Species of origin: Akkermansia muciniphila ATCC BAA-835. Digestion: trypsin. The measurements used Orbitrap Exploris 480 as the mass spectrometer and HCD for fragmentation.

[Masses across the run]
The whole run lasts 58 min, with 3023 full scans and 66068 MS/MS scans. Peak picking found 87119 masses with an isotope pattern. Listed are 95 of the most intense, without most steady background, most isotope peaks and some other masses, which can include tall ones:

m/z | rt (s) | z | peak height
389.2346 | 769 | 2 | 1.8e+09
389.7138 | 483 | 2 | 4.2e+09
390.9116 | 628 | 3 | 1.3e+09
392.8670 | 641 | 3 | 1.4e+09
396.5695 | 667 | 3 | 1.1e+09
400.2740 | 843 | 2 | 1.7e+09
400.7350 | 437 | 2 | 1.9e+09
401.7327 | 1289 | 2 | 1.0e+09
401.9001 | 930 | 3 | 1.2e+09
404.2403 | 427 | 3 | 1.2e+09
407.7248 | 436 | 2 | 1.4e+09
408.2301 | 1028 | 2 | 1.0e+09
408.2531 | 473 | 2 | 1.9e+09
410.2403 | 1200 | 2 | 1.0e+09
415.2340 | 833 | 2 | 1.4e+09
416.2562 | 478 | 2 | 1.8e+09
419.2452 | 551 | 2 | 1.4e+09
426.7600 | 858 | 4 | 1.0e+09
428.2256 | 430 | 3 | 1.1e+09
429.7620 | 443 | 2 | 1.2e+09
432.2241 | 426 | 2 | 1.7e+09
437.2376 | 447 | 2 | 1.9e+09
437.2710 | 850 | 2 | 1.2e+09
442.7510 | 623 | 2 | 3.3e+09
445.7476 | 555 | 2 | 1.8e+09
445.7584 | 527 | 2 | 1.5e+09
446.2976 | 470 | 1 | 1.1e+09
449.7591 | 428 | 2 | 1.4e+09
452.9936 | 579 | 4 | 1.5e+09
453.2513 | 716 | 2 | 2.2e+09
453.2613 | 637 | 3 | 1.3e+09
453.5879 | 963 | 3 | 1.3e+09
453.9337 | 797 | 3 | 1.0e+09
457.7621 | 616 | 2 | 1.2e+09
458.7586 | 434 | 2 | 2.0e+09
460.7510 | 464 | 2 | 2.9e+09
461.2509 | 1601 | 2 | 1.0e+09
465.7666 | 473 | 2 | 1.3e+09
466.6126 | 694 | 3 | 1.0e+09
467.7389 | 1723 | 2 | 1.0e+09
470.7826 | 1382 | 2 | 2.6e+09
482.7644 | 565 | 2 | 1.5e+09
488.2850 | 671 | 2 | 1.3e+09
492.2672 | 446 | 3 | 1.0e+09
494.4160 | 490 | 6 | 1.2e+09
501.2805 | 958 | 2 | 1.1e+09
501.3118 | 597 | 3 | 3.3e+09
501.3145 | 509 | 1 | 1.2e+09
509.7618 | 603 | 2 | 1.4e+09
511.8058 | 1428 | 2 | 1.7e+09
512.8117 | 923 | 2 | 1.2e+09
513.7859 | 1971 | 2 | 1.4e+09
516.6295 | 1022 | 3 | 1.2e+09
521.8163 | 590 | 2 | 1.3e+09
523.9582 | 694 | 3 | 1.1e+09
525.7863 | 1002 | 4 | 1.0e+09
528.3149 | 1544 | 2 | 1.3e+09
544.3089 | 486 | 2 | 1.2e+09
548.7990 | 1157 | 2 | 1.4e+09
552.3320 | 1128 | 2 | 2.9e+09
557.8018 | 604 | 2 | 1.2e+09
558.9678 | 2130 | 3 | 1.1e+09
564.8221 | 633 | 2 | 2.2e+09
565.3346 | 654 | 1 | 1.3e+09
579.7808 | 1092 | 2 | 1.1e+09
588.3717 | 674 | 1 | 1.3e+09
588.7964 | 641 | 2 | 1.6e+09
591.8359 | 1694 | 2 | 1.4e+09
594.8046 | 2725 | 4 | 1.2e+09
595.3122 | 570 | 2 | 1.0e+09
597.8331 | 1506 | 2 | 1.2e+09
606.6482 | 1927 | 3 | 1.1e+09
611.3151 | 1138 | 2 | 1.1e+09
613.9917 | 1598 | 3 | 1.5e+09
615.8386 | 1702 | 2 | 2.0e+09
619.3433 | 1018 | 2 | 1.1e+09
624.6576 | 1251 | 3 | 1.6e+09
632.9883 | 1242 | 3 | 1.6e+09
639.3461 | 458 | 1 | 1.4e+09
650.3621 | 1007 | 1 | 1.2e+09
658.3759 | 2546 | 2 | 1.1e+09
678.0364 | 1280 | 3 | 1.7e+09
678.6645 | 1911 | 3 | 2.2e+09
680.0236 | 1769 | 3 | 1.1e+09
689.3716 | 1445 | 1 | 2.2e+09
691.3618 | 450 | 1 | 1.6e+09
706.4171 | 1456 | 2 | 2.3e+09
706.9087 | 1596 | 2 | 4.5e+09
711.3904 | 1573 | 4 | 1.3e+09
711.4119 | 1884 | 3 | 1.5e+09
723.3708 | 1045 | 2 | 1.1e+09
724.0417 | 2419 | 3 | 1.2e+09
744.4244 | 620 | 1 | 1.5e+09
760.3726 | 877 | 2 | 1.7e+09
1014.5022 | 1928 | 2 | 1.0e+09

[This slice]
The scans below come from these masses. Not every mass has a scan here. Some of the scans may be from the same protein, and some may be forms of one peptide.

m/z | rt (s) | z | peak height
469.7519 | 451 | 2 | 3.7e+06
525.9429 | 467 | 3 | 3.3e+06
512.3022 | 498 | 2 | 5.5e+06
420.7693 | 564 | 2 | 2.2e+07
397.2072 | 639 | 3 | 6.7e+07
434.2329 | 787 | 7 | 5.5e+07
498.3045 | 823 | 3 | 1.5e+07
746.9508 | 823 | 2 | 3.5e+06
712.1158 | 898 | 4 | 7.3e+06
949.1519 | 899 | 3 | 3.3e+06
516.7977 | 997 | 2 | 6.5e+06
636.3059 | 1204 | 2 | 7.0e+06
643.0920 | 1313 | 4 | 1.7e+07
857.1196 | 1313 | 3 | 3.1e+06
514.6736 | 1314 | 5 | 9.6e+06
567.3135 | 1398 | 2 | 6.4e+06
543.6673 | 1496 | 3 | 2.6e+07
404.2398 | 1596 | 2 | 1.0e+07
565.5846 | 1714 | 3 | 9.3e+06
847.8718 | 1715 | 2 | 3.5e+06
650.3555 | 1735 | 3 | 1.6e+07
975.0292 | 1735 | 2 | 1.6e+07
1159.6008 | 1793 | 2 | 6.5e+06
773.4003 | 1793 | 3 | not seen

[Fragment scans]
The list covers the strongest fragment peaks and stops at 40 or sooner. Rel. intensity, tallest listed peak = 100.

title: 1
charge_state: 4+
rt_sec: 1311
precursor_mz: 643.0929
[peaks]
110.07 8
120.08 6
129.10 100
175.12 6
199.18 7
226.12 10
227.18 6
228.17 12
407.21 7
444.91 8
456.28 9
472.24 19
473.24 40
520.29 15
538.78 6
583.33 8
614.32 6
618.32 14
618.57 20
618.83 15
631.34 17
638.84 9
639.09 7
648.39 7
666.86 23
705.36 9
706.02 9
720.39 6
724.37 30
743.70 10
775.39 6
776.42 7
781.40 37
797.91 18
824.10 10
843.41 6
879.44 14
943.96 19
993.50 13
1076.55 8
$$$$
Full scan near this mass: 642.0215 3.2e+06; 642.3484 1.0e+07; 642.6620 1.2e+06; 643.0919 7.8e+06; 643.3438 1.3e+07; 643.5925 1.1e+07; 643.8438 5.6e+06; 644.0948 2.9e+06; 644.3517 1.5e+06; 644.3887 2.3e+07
Possible sequences:
1. IIVKDCVLGASHDDAVNVHGTHLR (0.60)
Fragment ions:
638.84: parent-NH3(4+)
583.33: y5
110.07: immonium H
199.18: a2
639.09: parent-NH3(4+) iso1
720.39: y6
843.41: y16(2+)
227.18: b2
175.12: y1

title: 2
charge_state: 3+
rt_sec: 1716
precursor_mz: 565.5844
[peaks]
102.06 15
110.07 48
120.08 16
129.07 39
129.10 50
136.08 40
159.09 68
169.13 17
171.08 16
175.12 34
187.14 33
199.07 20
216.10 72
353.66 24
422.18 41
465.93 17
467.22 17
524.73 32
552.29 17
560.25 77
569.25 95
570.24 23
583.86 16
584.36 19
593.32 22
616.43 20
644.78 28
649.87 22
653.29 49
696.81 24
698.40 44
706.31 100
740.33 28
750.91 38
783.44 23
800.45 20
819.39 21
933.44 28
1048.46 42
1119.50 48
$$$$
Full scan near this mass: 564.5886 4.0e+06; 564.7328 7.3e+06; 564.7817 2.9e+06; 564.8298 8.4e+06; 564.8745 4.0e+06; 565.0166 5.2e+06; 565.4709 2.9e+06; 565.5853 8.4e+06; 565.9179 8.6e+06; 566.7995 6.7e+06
Possible sequences:
1. TNSSWADNLHFSGCR (0.99)
Fragment ions:
706.31: y6
569.25: y5
560.25: y10(2+)
216.10: b2
159.09: immonium W
653.29: y11(2+)
1119.50: y10
110.07: immonium H
1048.46: y9
422.18: y4
175.12: y1
524.73: y9(2+)
644.78: y11-NH3(2+)
933.44: y8
740.33: y13(2+)
696.81: y12(2+)
353.66: y6(2+)
819.39: y7
199.07: b2-NH3
467.22: y8(2+)
120.08: immonium F

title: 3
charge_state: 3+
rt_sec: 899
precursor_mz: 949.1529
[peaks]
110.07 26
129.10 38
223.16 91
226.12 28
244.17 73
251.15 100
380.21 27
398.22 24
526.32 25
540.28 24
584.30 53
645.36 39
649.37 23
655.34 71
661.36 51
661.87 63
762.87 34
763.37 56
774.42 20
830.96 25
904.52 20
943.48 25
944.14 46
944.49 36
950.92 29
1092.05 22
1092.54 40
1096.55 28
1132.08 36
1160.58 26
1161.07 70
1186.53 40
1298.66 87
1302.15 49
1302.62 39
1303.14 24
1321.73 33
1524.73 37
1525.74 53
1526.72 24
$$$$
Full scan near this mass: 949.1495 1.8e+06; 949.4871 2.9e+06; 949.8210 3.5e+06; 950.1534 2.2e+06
Possible sequences:
1. HIFKHGALMTGKPQISNTNDAPNEPK (0.90)
Fragment ions:
251.15: b2
223.16: a2
244.17: y2
655.34: y6
1161.07: y22(2+) iso1
661.87: b12(2+) iso1
763.37: y14(2+) iso1
1525.74: y14 iso1
584.30: y5
661.36: b12(2+)
1092.54: y21(2+) iso1
1186.53: y11
645.36: b5-H2O
129.10: y1-H2O
1524.73: y14
762.87: y14(2+)
1321.73: b12
226.12: int(PQ)
380.21: b3-H2O
110.07: immonium H
1160.58: y22(2+)
526.32: b4
943.48: parent-NH3(3+)
398.22: b3
540.28: int(PQISN)
1092.05: y21(2+)
904.52: b8

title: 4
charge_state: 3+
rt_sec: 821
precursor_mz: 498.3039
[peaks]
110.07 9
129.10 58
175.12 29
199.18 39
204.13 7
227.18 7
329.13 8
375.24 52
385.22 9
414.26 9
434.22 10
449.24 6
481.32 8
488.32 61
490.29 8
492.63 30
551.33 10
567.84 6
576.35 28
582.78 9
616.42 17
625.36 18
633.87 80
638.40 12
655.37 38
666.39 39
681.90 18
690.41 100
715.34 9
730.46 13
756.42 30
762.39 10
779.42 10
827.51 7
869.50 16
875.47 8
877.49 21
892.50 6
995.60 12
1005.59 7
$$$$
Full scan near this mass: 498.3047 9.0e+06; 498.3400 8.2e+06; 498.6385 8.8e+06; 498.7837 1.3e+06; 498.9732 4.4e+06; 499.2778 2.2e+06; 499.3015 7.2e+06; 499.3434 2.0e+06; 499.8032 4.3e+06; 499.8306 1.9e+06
Possible sequences:
1. IIDRPAPNKITVR (0.99)
Fragment ions:
690.41: y12(2+)
633.87: y11(2+)
488.32: y4
375.24: y3
199.18: a2
666.39: b6
492.63: parent-NH3(3+)
175.12: y1
576.35: y10(2+)
877.49: b8
681.90: y12-NH3(2+)
625.36: y11-NH3(2+)
616.42: y5
730.46: y6
638.40: a6
995.60: y9
551.33: b10-NH3(2+)
414.26: y7(2+)
385.22: int(IDR)
1005.59: b9
227.18: b2
827.51: y7
567.84: y10-NH3(2+)

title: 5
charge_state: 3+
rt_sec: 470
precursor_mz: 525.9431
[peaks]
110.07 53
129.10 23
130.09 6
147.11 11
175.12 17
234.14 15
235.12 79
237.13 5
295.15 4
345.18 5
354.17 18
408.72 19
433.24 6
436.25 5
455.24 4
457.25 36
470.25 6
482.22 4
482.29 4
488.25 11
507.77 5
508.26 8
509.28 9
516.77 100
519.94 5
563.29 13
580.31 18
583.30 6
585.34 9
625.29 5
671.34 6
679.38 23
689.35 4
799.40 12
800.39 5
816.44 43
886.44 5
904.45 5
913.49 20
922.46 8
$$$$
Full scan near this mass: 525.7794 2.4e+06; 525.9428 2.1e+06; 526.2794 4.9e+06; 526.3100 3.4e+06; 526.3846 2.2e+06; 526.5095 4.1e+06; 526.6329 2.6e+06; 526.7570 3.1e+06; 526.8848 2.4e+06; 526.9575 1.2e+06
Possible sequences:
1. HTGDVKAEKNTFTK (0.60)
2. VMTPAVNELADTVSK as its M+1 isotope (0.10)
Fragment ions (first sequence):
110.07: immonium H
129.10: y1-H2O
147.11: y1
130.09: y1-NH3
519.94: parent-H2O(3+)

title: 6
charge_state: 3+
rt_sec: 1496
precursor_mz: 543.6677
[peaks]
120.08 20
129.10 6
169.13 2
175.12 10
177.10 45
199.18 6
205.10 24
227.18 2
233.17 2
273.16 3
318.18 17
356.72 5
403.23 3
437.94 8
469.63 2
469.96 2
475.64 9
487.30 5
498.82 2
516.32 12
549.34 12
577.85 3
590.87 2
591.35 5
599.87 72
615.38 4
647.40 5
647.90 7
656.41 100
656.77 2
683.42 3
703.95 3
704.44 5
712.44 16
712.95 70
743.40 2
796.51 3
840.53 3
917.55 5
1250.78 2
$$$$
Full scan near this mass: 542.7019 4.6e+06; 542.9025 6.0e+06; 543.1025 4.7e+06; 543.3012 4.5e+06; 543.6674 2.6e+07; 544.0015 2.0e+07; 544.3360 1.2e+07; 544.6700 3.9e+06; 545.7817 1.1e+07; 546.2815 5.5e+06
Possible sequences:
1. GFLLTTRKPVLVER (0.99)
Fragment ions:
656.41: y11(2+)
599.87: y10(2+)
712.95: y12(2+)
177.10: a2
205.10: b2
120.08: immonium F
318.18: b3
712.44: y6
549.34: y9(2+)
516.32: y4
175.12: y1
475.64: y12(3+)
437.94: y11(3+)
647.90: y11-NH3(2+)
199.18: int(LL-CO)
591.35: y10-NH3(2+)
487.30: int(TTRK)
704.44: y12-NH3(2+)
647.40: y11-H2O(2+)
356.72: y6(2+)
917.55: b8
615.38: y5
403.23: y3
703.95: y12-H2O(2+)
840.53: y7
227.18: int(LL)
590.87: y10-H2O(2+)
498.82: y8(2+)

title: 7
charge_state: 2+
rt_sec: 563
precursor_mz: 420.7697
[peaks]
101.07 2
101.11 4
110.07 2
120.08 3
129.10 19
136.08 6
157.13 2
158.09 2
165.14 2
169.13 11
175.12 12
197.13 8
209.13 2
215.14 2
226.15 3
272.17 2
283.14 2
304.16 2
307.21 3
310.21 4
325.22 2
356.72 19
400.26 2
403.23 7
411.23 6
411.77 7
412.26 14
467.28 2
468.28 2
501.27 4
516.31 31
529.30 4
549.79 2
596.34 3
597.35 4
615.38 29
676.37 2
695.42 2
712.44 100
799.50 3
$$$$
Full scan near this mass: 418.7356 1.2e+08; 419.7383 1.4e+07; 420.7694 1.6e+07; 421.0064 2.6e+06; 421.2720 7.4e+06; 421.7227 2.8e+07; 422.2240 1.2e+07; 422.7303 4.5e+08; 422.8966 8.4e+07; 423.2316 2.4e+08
Relative to scan 6, this peptide measures about 788.46 Da lighter. Recurring here: that scan's y1, y3, y4, y5, y6 and y6(2+).
Possible sequences:
1. KPVLVER (0.99)
Fragment ions:
712.44: y6
516.31: y4
615.38: y5
356.72: y6(2+)
412.26: parent-NH3(2+)
175.12: y1
169.13: int(PV-CO)
197.13: int(PV)
411.77: parent-H2O(2+)
403.23: y3
101.11: a1
310.21: int(PVL)
226.15: b2
307.21: b3-H2O
695.42: y6-NH3
209.13: b2-NH3
325.22: b3
304.16: y2
158.09: y1-NH3

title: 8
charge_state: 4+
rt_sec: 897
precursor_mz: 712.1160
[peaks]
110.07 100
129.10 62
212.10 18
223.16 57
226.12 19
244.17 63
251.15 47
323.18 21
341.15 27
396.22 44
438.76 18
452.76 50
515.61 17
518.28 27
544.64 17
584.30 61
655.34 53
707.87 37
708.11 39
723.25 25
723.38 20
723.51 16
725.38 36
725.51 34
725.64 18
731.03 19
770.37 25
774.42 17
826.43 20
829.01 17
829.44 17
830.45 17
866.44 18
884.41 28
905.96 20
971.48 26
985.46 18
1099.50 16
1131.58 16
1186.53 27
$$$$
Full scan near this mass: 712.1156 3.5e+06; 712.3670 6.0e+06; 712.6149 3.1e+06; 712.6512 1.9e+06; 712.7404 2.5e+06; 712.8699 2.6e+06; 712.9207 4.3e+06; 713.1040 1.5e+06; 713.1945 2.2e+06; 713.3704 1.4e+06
Same neutral mass as scan 3, at another charge and at about the same time. Recurring here: scan 3's b2, y2, y5, y6 and y11.
Possible sequences:
1. HIFKHGALMTGKPQISNTNDAPNEPK (0.90)
Fragment ions:
110.07: immonium H
244.17: y2
129.10: y1-H2O
584.30: y5
223.16: a2
655.34: y6
452.76: b8(2+)
251.15: b2
396.22: b7(2+)
708.11: parent-NH3(4+) iso1
707.87: parent-NH3(4+)
884.41: y8
518.28: b9(2+)
1186.53: y11
341.15: int(PNE)
971.48: y18(2+)
770.37: y7
323.18: b5-H2O(2+)
905.96: y17(2+)
226.12: int(PQ)
731.03: b20(3+)
985.46: y9
212.10: int(PN)
830.45: b15(2+)
774.42: b7-NH3
1131.58: b21(2+)
1099.50: y10

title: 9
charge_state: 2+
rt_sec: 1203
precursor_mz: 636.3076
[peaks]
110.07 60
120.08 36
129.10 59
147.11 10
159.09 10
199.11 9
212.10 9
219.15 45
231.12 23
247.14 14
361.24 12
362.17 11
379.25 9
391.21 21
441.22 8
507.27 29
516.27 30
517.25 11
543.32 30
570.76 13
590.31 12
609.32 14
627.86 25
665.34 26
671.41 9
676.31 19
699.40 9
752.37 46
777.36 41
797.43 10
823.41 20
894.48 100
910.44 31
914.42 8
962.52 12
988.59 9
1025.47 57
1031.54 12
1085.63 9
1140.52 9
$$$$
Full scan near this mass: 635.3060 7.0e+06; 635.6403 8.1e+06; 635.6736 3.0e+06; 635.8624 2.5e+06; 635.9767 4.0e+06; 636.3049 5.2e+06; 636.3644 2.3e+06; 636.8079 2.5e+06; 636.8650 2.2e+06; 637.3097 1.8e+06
Possible sequences:
1. VFDSASGTFQGR (0.99)
Fragment ions:
1025.47: y10
752.37: y7
219.15: a2
120.08: immonium F
910.44: y9
507.27: y4
665.34: y6
823.41: y8
247.14: b2
362.17: b3
Likely also present: MKNQEIHLPTPNPEHPYGGGNGR/4 at m/z 636.56, with y6 517.25, y8 777.36, y9 914.42, y11 1140.52

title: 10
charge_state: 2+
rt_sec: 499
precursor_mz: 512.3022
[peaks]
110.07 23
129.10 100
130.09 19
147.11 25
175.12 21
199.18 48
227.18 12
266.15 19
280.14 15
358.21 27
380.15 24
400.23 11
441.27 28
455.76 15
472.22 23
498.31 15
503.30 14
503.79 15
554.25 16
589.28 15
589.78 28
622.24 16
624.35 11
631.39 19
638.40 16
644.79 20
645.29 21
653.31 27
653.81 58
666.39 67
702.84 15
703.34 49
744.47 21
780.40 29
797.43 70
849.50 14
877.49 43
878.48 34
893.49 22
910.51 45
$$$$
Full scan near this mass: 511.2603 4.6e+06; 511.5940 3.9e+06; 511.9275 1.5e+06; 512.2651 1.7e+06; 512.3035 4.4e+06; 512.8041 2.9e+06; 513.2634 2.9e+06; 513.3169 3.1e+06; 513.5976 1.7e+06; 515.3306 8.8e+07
Against scan 4, this peptide measures about 469.30 Da lighter. Shared peaks include that scan's b2, b6 and b8. Shifted by that mass, divided by the ion's charge: that scan's y5 to 147.11 (y1 here), y7 to 358.21 (y3 here), y12(2+) to 455.76 (y8(2+) here).
Possible sequences:
1. IIDRPAPNK (0.99)
Fragment ions:
129.10: y1-H2O
797.43: y7
666.39: b6
199.18: a2
910.51: y8
877.49: b8
780.40: y7-NH3
358.21: y3
147.11: y1
893.49: y8-NH3
130.09: y1-NH3
638.40: a6
498.31: b4
455.76: y8(2+)
503.79: parent-NH3(2+)
503.30: parent-H2O(2+)
849.50: a8
227.18: b2

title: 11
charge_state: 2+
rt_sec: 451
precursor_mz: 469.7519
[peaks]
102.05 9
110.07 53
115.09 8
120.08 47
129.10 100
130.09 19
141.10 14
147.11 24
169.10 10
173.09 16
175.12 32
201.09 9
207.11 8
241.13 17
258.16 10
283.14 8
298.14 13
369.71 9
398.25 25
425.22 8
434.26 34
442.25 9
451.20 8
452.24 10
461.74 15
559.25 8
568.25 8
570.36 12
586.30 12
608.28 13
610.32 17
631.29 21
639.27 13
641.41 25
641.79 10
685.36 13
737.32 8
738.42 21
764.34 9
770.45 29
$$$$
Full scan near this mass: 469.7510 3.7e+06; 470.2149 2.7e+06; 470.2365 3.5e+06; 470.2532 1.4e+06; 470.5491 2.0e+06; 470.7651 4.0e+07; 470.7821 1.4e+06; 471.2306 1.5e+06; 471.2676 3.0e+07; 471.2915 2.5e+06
Possible sequences:
1. AEKNTFTK (0.90)
Fragment ions:
129.10: y1-H2O
120.08: immonium F
147.11: y1
738.42: y6
130.09: y1-NH3
610.32: y5
173.09: a2
369.71: y6(2+)
102.05: immonium E
201.09: b2
425.22: b4-H2O

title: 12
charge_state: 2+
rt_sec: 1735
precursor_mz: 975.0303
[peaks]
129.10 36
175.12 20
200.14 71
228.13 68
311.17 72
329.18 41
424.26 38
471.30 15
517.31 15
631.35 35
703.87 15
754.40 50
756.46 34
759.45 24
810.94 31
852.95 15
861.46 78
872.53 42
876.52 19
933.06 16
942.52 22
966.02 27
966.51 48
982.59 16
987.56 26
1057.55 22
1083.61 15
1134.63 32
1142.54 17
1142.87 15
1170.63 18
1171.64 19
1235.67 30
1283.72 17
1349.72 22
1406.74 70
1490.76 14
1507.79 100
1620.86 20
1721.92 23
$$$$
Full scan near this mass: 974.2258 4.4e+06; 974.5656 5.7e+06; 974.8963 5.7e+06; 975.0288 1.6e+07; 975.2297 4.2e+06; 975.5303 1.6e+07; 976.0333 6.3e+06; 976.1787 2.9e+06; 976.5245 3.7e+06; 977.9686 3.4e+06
Possible sequences:
1. NITITGNTFDLKNGTAIR (0.99)
Fragment ions:
1507.79: y14
861.46: y16(2+)
311.17: b3-H2O
200.14: a2
1406.74: y13
228.13: b2
754.40: y14(2+)
966.51: parent-NH3(2+)
872.53: y8
329.18: b3
424.26: b4-H2O
631.35: y6
1134.63: y10
810.94: y15(2+)
1235.67: y11
966.02: parent-H2O(2+)
987.56: y9
759.45: y7
1721.92: y16
1349.72: y12
1620.86: y15
175.12: y1
517.31: y5
703.87: y13(2+)
852.95: y16-NH3(2+)
1490.76: y14-NH3
Likely also present: KVKVEIVGEPEKTSLLLDGEPAGTAVLK/3 at m/z 974.23, with y8 756.46, y10 942.52, b9 982.59, y11 1057.55, y12 1170.63, y13 1283.72

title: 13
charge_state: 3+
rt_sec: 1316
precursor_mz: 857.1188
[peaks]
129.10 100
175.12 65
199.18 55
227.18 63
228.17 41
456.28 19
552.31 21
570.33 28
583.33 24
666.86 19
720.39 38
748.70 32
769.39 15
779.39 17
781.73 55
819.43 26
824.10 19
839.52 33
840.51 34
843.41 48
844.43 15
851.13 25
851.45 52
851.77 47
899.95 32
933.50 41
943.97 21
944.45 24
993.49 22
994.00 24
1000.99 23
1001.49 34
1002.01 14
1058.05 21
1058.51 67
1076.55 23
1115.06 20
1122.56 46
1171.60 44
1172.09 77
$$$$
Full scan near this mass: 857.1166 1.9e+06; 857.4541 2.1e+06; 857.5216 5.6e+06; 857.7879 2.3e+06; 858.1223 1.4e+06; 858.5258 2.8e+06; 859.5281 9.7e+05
Possible sequences:
1. IIVKDCVLGASHDDAVNVHGTHLR (0.99)
Fragment ions:
1172.09: y22(2+)
1058.51: y20(2+)
175.12: y1
227.18: b2
781.73: y22(3+)
199.18: a2
851.45: parent-NH3(3+)
843.41: y16(2+)
1122.56: y21(2+)
933.50: y8
228.17: int(VK)
720.39: y6
1001.49: y19(2+) iso1
748.70: y21(3+)
899.95: y17(2+)
851.13: parent-H2O(3+)
583.33: y5
994.00: b19(2+)
1000.99: y19(2+)
552.31: y10(2+)
456.28: int(IVKD)
779.39: y14(2+)
769.39: b15(2+)

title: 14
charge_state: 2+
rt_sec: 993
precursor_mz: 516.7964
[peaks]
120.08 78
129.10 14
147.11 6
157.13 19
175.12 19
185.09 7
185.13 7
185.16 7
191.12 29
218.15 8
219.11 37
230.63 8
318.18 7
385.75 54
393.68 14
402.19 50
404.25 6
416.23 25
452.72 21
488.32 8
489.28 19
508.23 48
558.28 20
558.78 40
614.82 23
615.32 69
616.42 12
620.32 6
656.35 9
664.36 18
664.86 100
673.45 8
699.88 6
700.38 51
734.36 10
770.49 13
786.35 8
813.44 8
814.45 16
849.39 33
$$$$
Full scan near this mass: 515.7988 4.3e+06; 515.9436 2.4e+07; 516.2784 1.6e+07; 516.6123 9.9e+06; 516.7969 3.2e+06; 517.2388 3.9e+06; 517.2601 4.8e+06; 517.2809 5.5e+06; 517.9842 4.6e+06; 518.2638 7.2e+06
Possible sequences:
1. FDPGKTVIR (0.99)
Fragment ions:
120.08: immonium F
385.75: y7(2+)
175.12: y1
770.49: y7
616.42: y5
488.32: y4
673.45: y6
Likely also present: ALDNMSGVAR/2 at m/z 517.26, with b2 185.13, y5 489.28, y6 620.32, y7 734.36, y8 849.39

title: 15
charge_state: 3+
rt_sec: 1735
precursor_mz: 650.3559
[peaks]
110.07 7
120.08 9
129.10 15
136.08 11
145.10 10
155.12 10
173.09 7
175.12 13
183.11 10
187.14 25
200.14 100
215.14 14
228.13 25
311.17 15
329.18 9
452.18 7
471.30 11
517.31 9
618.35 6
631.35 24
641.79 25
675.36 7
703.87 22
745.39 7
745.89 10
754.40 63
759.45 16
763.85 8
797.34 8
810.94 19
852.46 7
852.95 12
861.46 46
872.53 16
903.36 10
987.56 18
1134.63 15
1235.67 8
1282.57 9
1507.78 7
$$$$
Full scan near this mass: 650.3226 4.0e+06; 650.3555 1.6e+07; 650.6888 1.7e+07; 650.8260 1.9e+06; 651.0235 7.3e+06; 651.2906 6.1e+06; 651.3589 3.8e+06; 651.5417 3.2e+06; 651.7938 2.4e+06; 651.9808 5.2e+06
The same neutral mass as scan 12, in a different charge state and at about the same time. The peaks in common include that scan's y9, y10, y11, y13(2+), y14, y14(2+), y15(2+) and y16(2+).
Possible sequences:
1. NITITGNTFDLKNGTAIR (0.99)
Fragment ions:
200.14: a2
754.40: y14(2+)
861.46: y16(2+)
187.14: int(IT-CO)
228.13: b2
631.35: y6
703.87: y13(2+)
810.94: y15(2+)
987.56: y9
872.53: y8
759.45: y7
311.17: b3-H2O
1134.63: y10
215.14: int(IT)
175.12: y1
852.95: y16-NH3(2+)
745.89: y14-NH3(2+)
145.10: int(TA-CO)
120.08: immonium F
517.31: y5
329.18: b3
1235.67: y11
1507.78: y14
173.09: int(TA)
745.39: b14(2+)
675.36: y12(2+)
852.46: y16-H2O(2+)

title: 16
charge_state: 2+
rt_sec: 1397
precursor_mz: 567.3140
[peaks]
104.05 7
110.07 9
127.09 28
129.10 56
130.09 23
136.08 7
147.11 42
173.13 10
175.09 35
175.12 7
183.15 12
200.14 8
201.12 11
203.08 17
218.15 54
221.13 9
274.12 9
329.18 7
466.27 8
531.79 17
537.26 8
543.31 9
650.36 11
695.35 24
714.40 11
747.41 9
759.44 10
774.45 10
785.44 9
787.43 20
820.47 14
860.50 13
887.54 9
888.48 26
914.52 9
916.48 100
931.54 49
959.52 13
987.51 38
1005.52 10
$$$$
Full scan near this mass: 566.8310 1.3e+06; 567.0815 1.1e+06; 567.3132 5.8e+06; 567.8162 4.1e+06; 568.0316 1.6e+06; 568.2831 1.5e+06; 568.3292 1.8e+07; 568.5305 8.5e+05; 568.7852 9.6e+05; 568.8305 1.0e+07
Possible sequences:
1. AMAIRLMEAK (0.99)
Fragment ions:
916.48: b8
129.10: y1-H2O
218.15: y2
931.54: y8
147.11: y1
987.51: b9
175.09: a2
888.48: a8
130.09: y1-NH3
787.43: b7
203.08: b2
531.79: y9(2+)
959.52: a9
860.50: y7
201.12: y2-NH3
759.44: a7
274.12: b3
543.31: b5
914.52: y8-NH3
747.41: y6
466.27: y8(2+)
200.14: y2-H2O
104.05: immonium M
329.18: y3-H2O

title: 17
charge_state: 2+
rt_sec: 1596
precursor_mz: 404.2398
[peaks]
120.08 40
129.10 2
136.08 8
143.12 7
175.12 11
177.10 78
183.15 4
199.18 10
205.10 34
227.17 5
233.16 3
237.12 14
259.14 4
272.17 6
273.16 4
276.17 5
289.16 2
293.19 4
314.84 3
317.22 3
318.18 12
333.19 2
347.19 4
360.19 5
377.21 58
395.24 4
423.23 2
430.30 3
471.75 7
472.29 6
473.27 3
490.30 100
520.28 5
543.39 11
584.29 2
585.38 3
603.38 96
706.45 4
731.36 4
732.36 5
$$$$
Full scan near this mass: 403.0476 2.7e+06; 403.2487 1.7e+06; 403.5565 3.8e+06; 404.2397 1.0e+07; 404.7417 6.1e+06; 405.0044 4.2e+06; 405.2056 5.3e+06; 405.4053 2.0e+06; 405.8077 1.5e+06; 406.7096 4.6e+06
Compared with scan 6, the neutral mass is about 821.52 Da lighter. The peaks in common include that scan's b2, b3 and y1.
Possible sequences:
1. GFLLTTR (0.99)
Fragment ions:
490.30: y4
603.38: y5
177.10: a2
377.21: y3
120.08: immonium F
205.10: b2
318.18: b3
175.12: y1
199.18: int(LL-CO)
472.29: y4-H2O
227.17: int(LL)
276.17: y2
360.19: y3-NH3
395.24: parent-H2O(2+)
259.14: y2-NH3
293.19: y5-H2O(2+)
473.27: y4-NH3

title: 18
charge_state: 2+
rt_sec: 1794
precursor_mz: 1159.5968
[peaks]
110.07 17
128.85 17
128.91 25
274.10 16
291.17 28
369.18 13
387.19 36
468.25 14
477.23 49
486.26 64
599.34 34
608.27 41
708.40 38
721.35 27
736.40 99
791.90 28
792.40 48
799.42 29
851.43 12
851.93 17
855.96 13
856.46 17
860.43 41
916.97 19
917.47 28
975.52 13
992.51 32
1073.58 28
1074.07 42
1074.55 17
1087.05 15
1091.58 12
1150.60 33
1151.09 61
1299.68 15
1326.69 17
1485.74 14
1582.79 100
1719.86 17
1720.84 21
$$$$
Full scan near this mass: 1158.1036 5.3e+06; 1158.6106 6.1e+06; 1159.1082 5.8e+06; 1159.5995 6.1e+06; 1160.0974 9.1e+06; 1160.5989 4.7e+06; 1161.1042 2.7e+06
Possible sequences:
1. GDTLVIHPGEHAVSLALMGEGSK (0.99)
Fragment ions:
1582.79: y16
736.40: b7
486.26: b5
1151.09: parent-NH3(2+)
477.23: y5
792.40: y8
860.43: y17(2+)
608.27: y6
708.40: a7
387.19: b4
599.34: b6
1150.60: parent-H2O(2+)
992.51: y10
799.42: b16(2+)
291.17: y3
791.90: y16(2+)
917.47: y18(2+) iso1
721.35: y7
916.97: y18(2+)
110.07: immonium H
1719.86: y17
1326.69: b13
856.46: b17(2+) iso1
851.93: y17-H2O(2+) iso1
1074.55: y11-NH3
274.10: b3
1299.68: y13
1485.74: y15
468.25: b5-H2O
369.18: b4-H2O
855.96: b17(2+)
851.43: y17-H2O(2+)
1091.58: y11

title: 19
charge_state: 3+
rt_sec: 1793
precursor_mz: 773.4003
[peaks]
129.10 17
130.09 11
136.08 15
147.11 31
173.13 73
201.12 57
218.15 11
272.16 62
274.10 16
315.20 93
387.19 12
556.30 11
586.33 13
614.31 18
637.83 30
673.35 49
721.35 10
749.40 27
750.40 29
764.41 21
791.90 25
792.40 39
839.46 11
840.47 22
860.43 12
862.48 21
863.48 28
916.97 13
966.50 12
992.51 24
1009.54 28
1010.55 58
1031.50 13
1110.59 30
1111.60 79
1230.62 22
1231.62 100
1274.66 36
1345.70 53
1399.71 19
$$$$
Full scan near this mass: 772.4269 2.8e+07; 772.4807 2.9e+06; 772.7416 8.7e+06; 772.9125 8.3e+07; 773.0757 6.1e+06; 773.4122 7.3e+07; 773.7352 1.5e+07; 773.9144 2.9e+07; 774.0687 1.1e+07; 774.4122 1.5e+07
The same neutral mass as scan 18, at another charge and at about the same time. Recurring here: that scan's b3, b4, y7, y8, y10, y16(2+), y17(2+) and y18(2+).
Possible sequences:
1. GDTLVIHPGEHAVSLALMGEGSK (0.90)
Fragment ions:
792.40: y8
147.11: y1
791.90: y16(2+)
992.51: y10
614.31: b12(2+)
129.10: y1-H2O
274.10: b3
916.97: y18(2+)
387.19: b4
860.43: y17(2+)
966.50: y19(2+)
130.09: y1-NH3
721.35: y7
Likely also present: SIAYTFLYRDPAK/2 at m/z 772.91, with b2 201.12, y2 218.15, b3 272.16, y3 315.20, y5 586.33, y6 749.40, y7 862.48, y8 1009.54, y9 1110.59, b10 1230.62

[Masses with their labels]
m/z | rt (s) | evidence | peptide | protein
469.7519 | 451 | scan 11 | AEKNTFTK | glaA
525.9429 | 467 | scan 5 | HTGDVKAEKNTFTK (uncertain) | glaA, if the peptide is right
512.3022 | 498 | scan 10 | IIDRPAPNK | glaA
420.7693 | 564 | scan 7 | KPVLVER | glaA
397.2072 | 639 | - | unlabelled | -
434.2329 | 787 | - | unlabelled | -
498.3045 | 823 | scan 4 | IIDRPAPNKITVR | glaA
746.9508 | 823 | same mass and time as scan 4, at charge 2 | IIDRPAPNKITVR | glaA
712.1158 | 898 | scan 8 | HIFKHGALMTGKPQISNTNDAPNEPK | glaA
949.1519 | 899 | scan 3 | HIFKHGALMTGKPQISNTNDAPNEPK | glaA
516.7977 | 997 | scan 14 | FDPGKTVIR | glaA
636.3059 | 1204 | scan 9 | VFDSASGTFQGR | glaA
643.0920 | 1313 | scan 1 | IIVKDCVLGASHDDAVNVHGTHLR (uncertain) | glaA, if the peptide is right
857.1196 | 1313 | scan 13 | IIVKDCVLGASHDDAVNVHGTHLR | glaA
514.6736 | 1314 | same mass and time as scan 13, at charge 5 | IIVKDCVLGASHDDAVNVHGTHLR | glaA
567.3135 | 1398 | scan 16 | AMAIRLMEAK | glaA
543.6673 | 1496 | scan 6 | GFLLTTRKPVLVER | glaA
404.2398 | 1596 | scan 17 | GFLLTTR | glaA
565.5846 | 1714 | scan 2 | TNSSWADNLHFSGCR | glaA
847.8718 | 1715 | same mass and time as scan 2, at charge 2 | TNSSWADNLHFSGCR | glaA
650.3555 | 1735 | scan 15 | NITITGNTFDLKNGTAIR | glaA
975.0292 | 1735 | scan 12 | NITITGNTFDLKNGTAIR | glaA
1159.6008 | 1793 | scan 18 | GDTLVIHPGEHAVSLALMGEGSK | glaA
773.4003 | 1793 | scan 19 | GDTLVIHPGEHAVSLALMGEGSK | glaA

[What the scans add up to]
- Scans 2, 3, 4, 6, 7, 8, 9, 10, 11, 12, 13, 14, 15, 16, 17, 18 and 19: 14 peptides of Alpha-1,3-galactosidase A (glaA, B2UL12). These scans cover residues 73-95, 108-143, 234-254, 337-351, 354-390, 476-489, 549-566 and 575-582 of its 596 residues. Scans 1 and 5 may belong here too.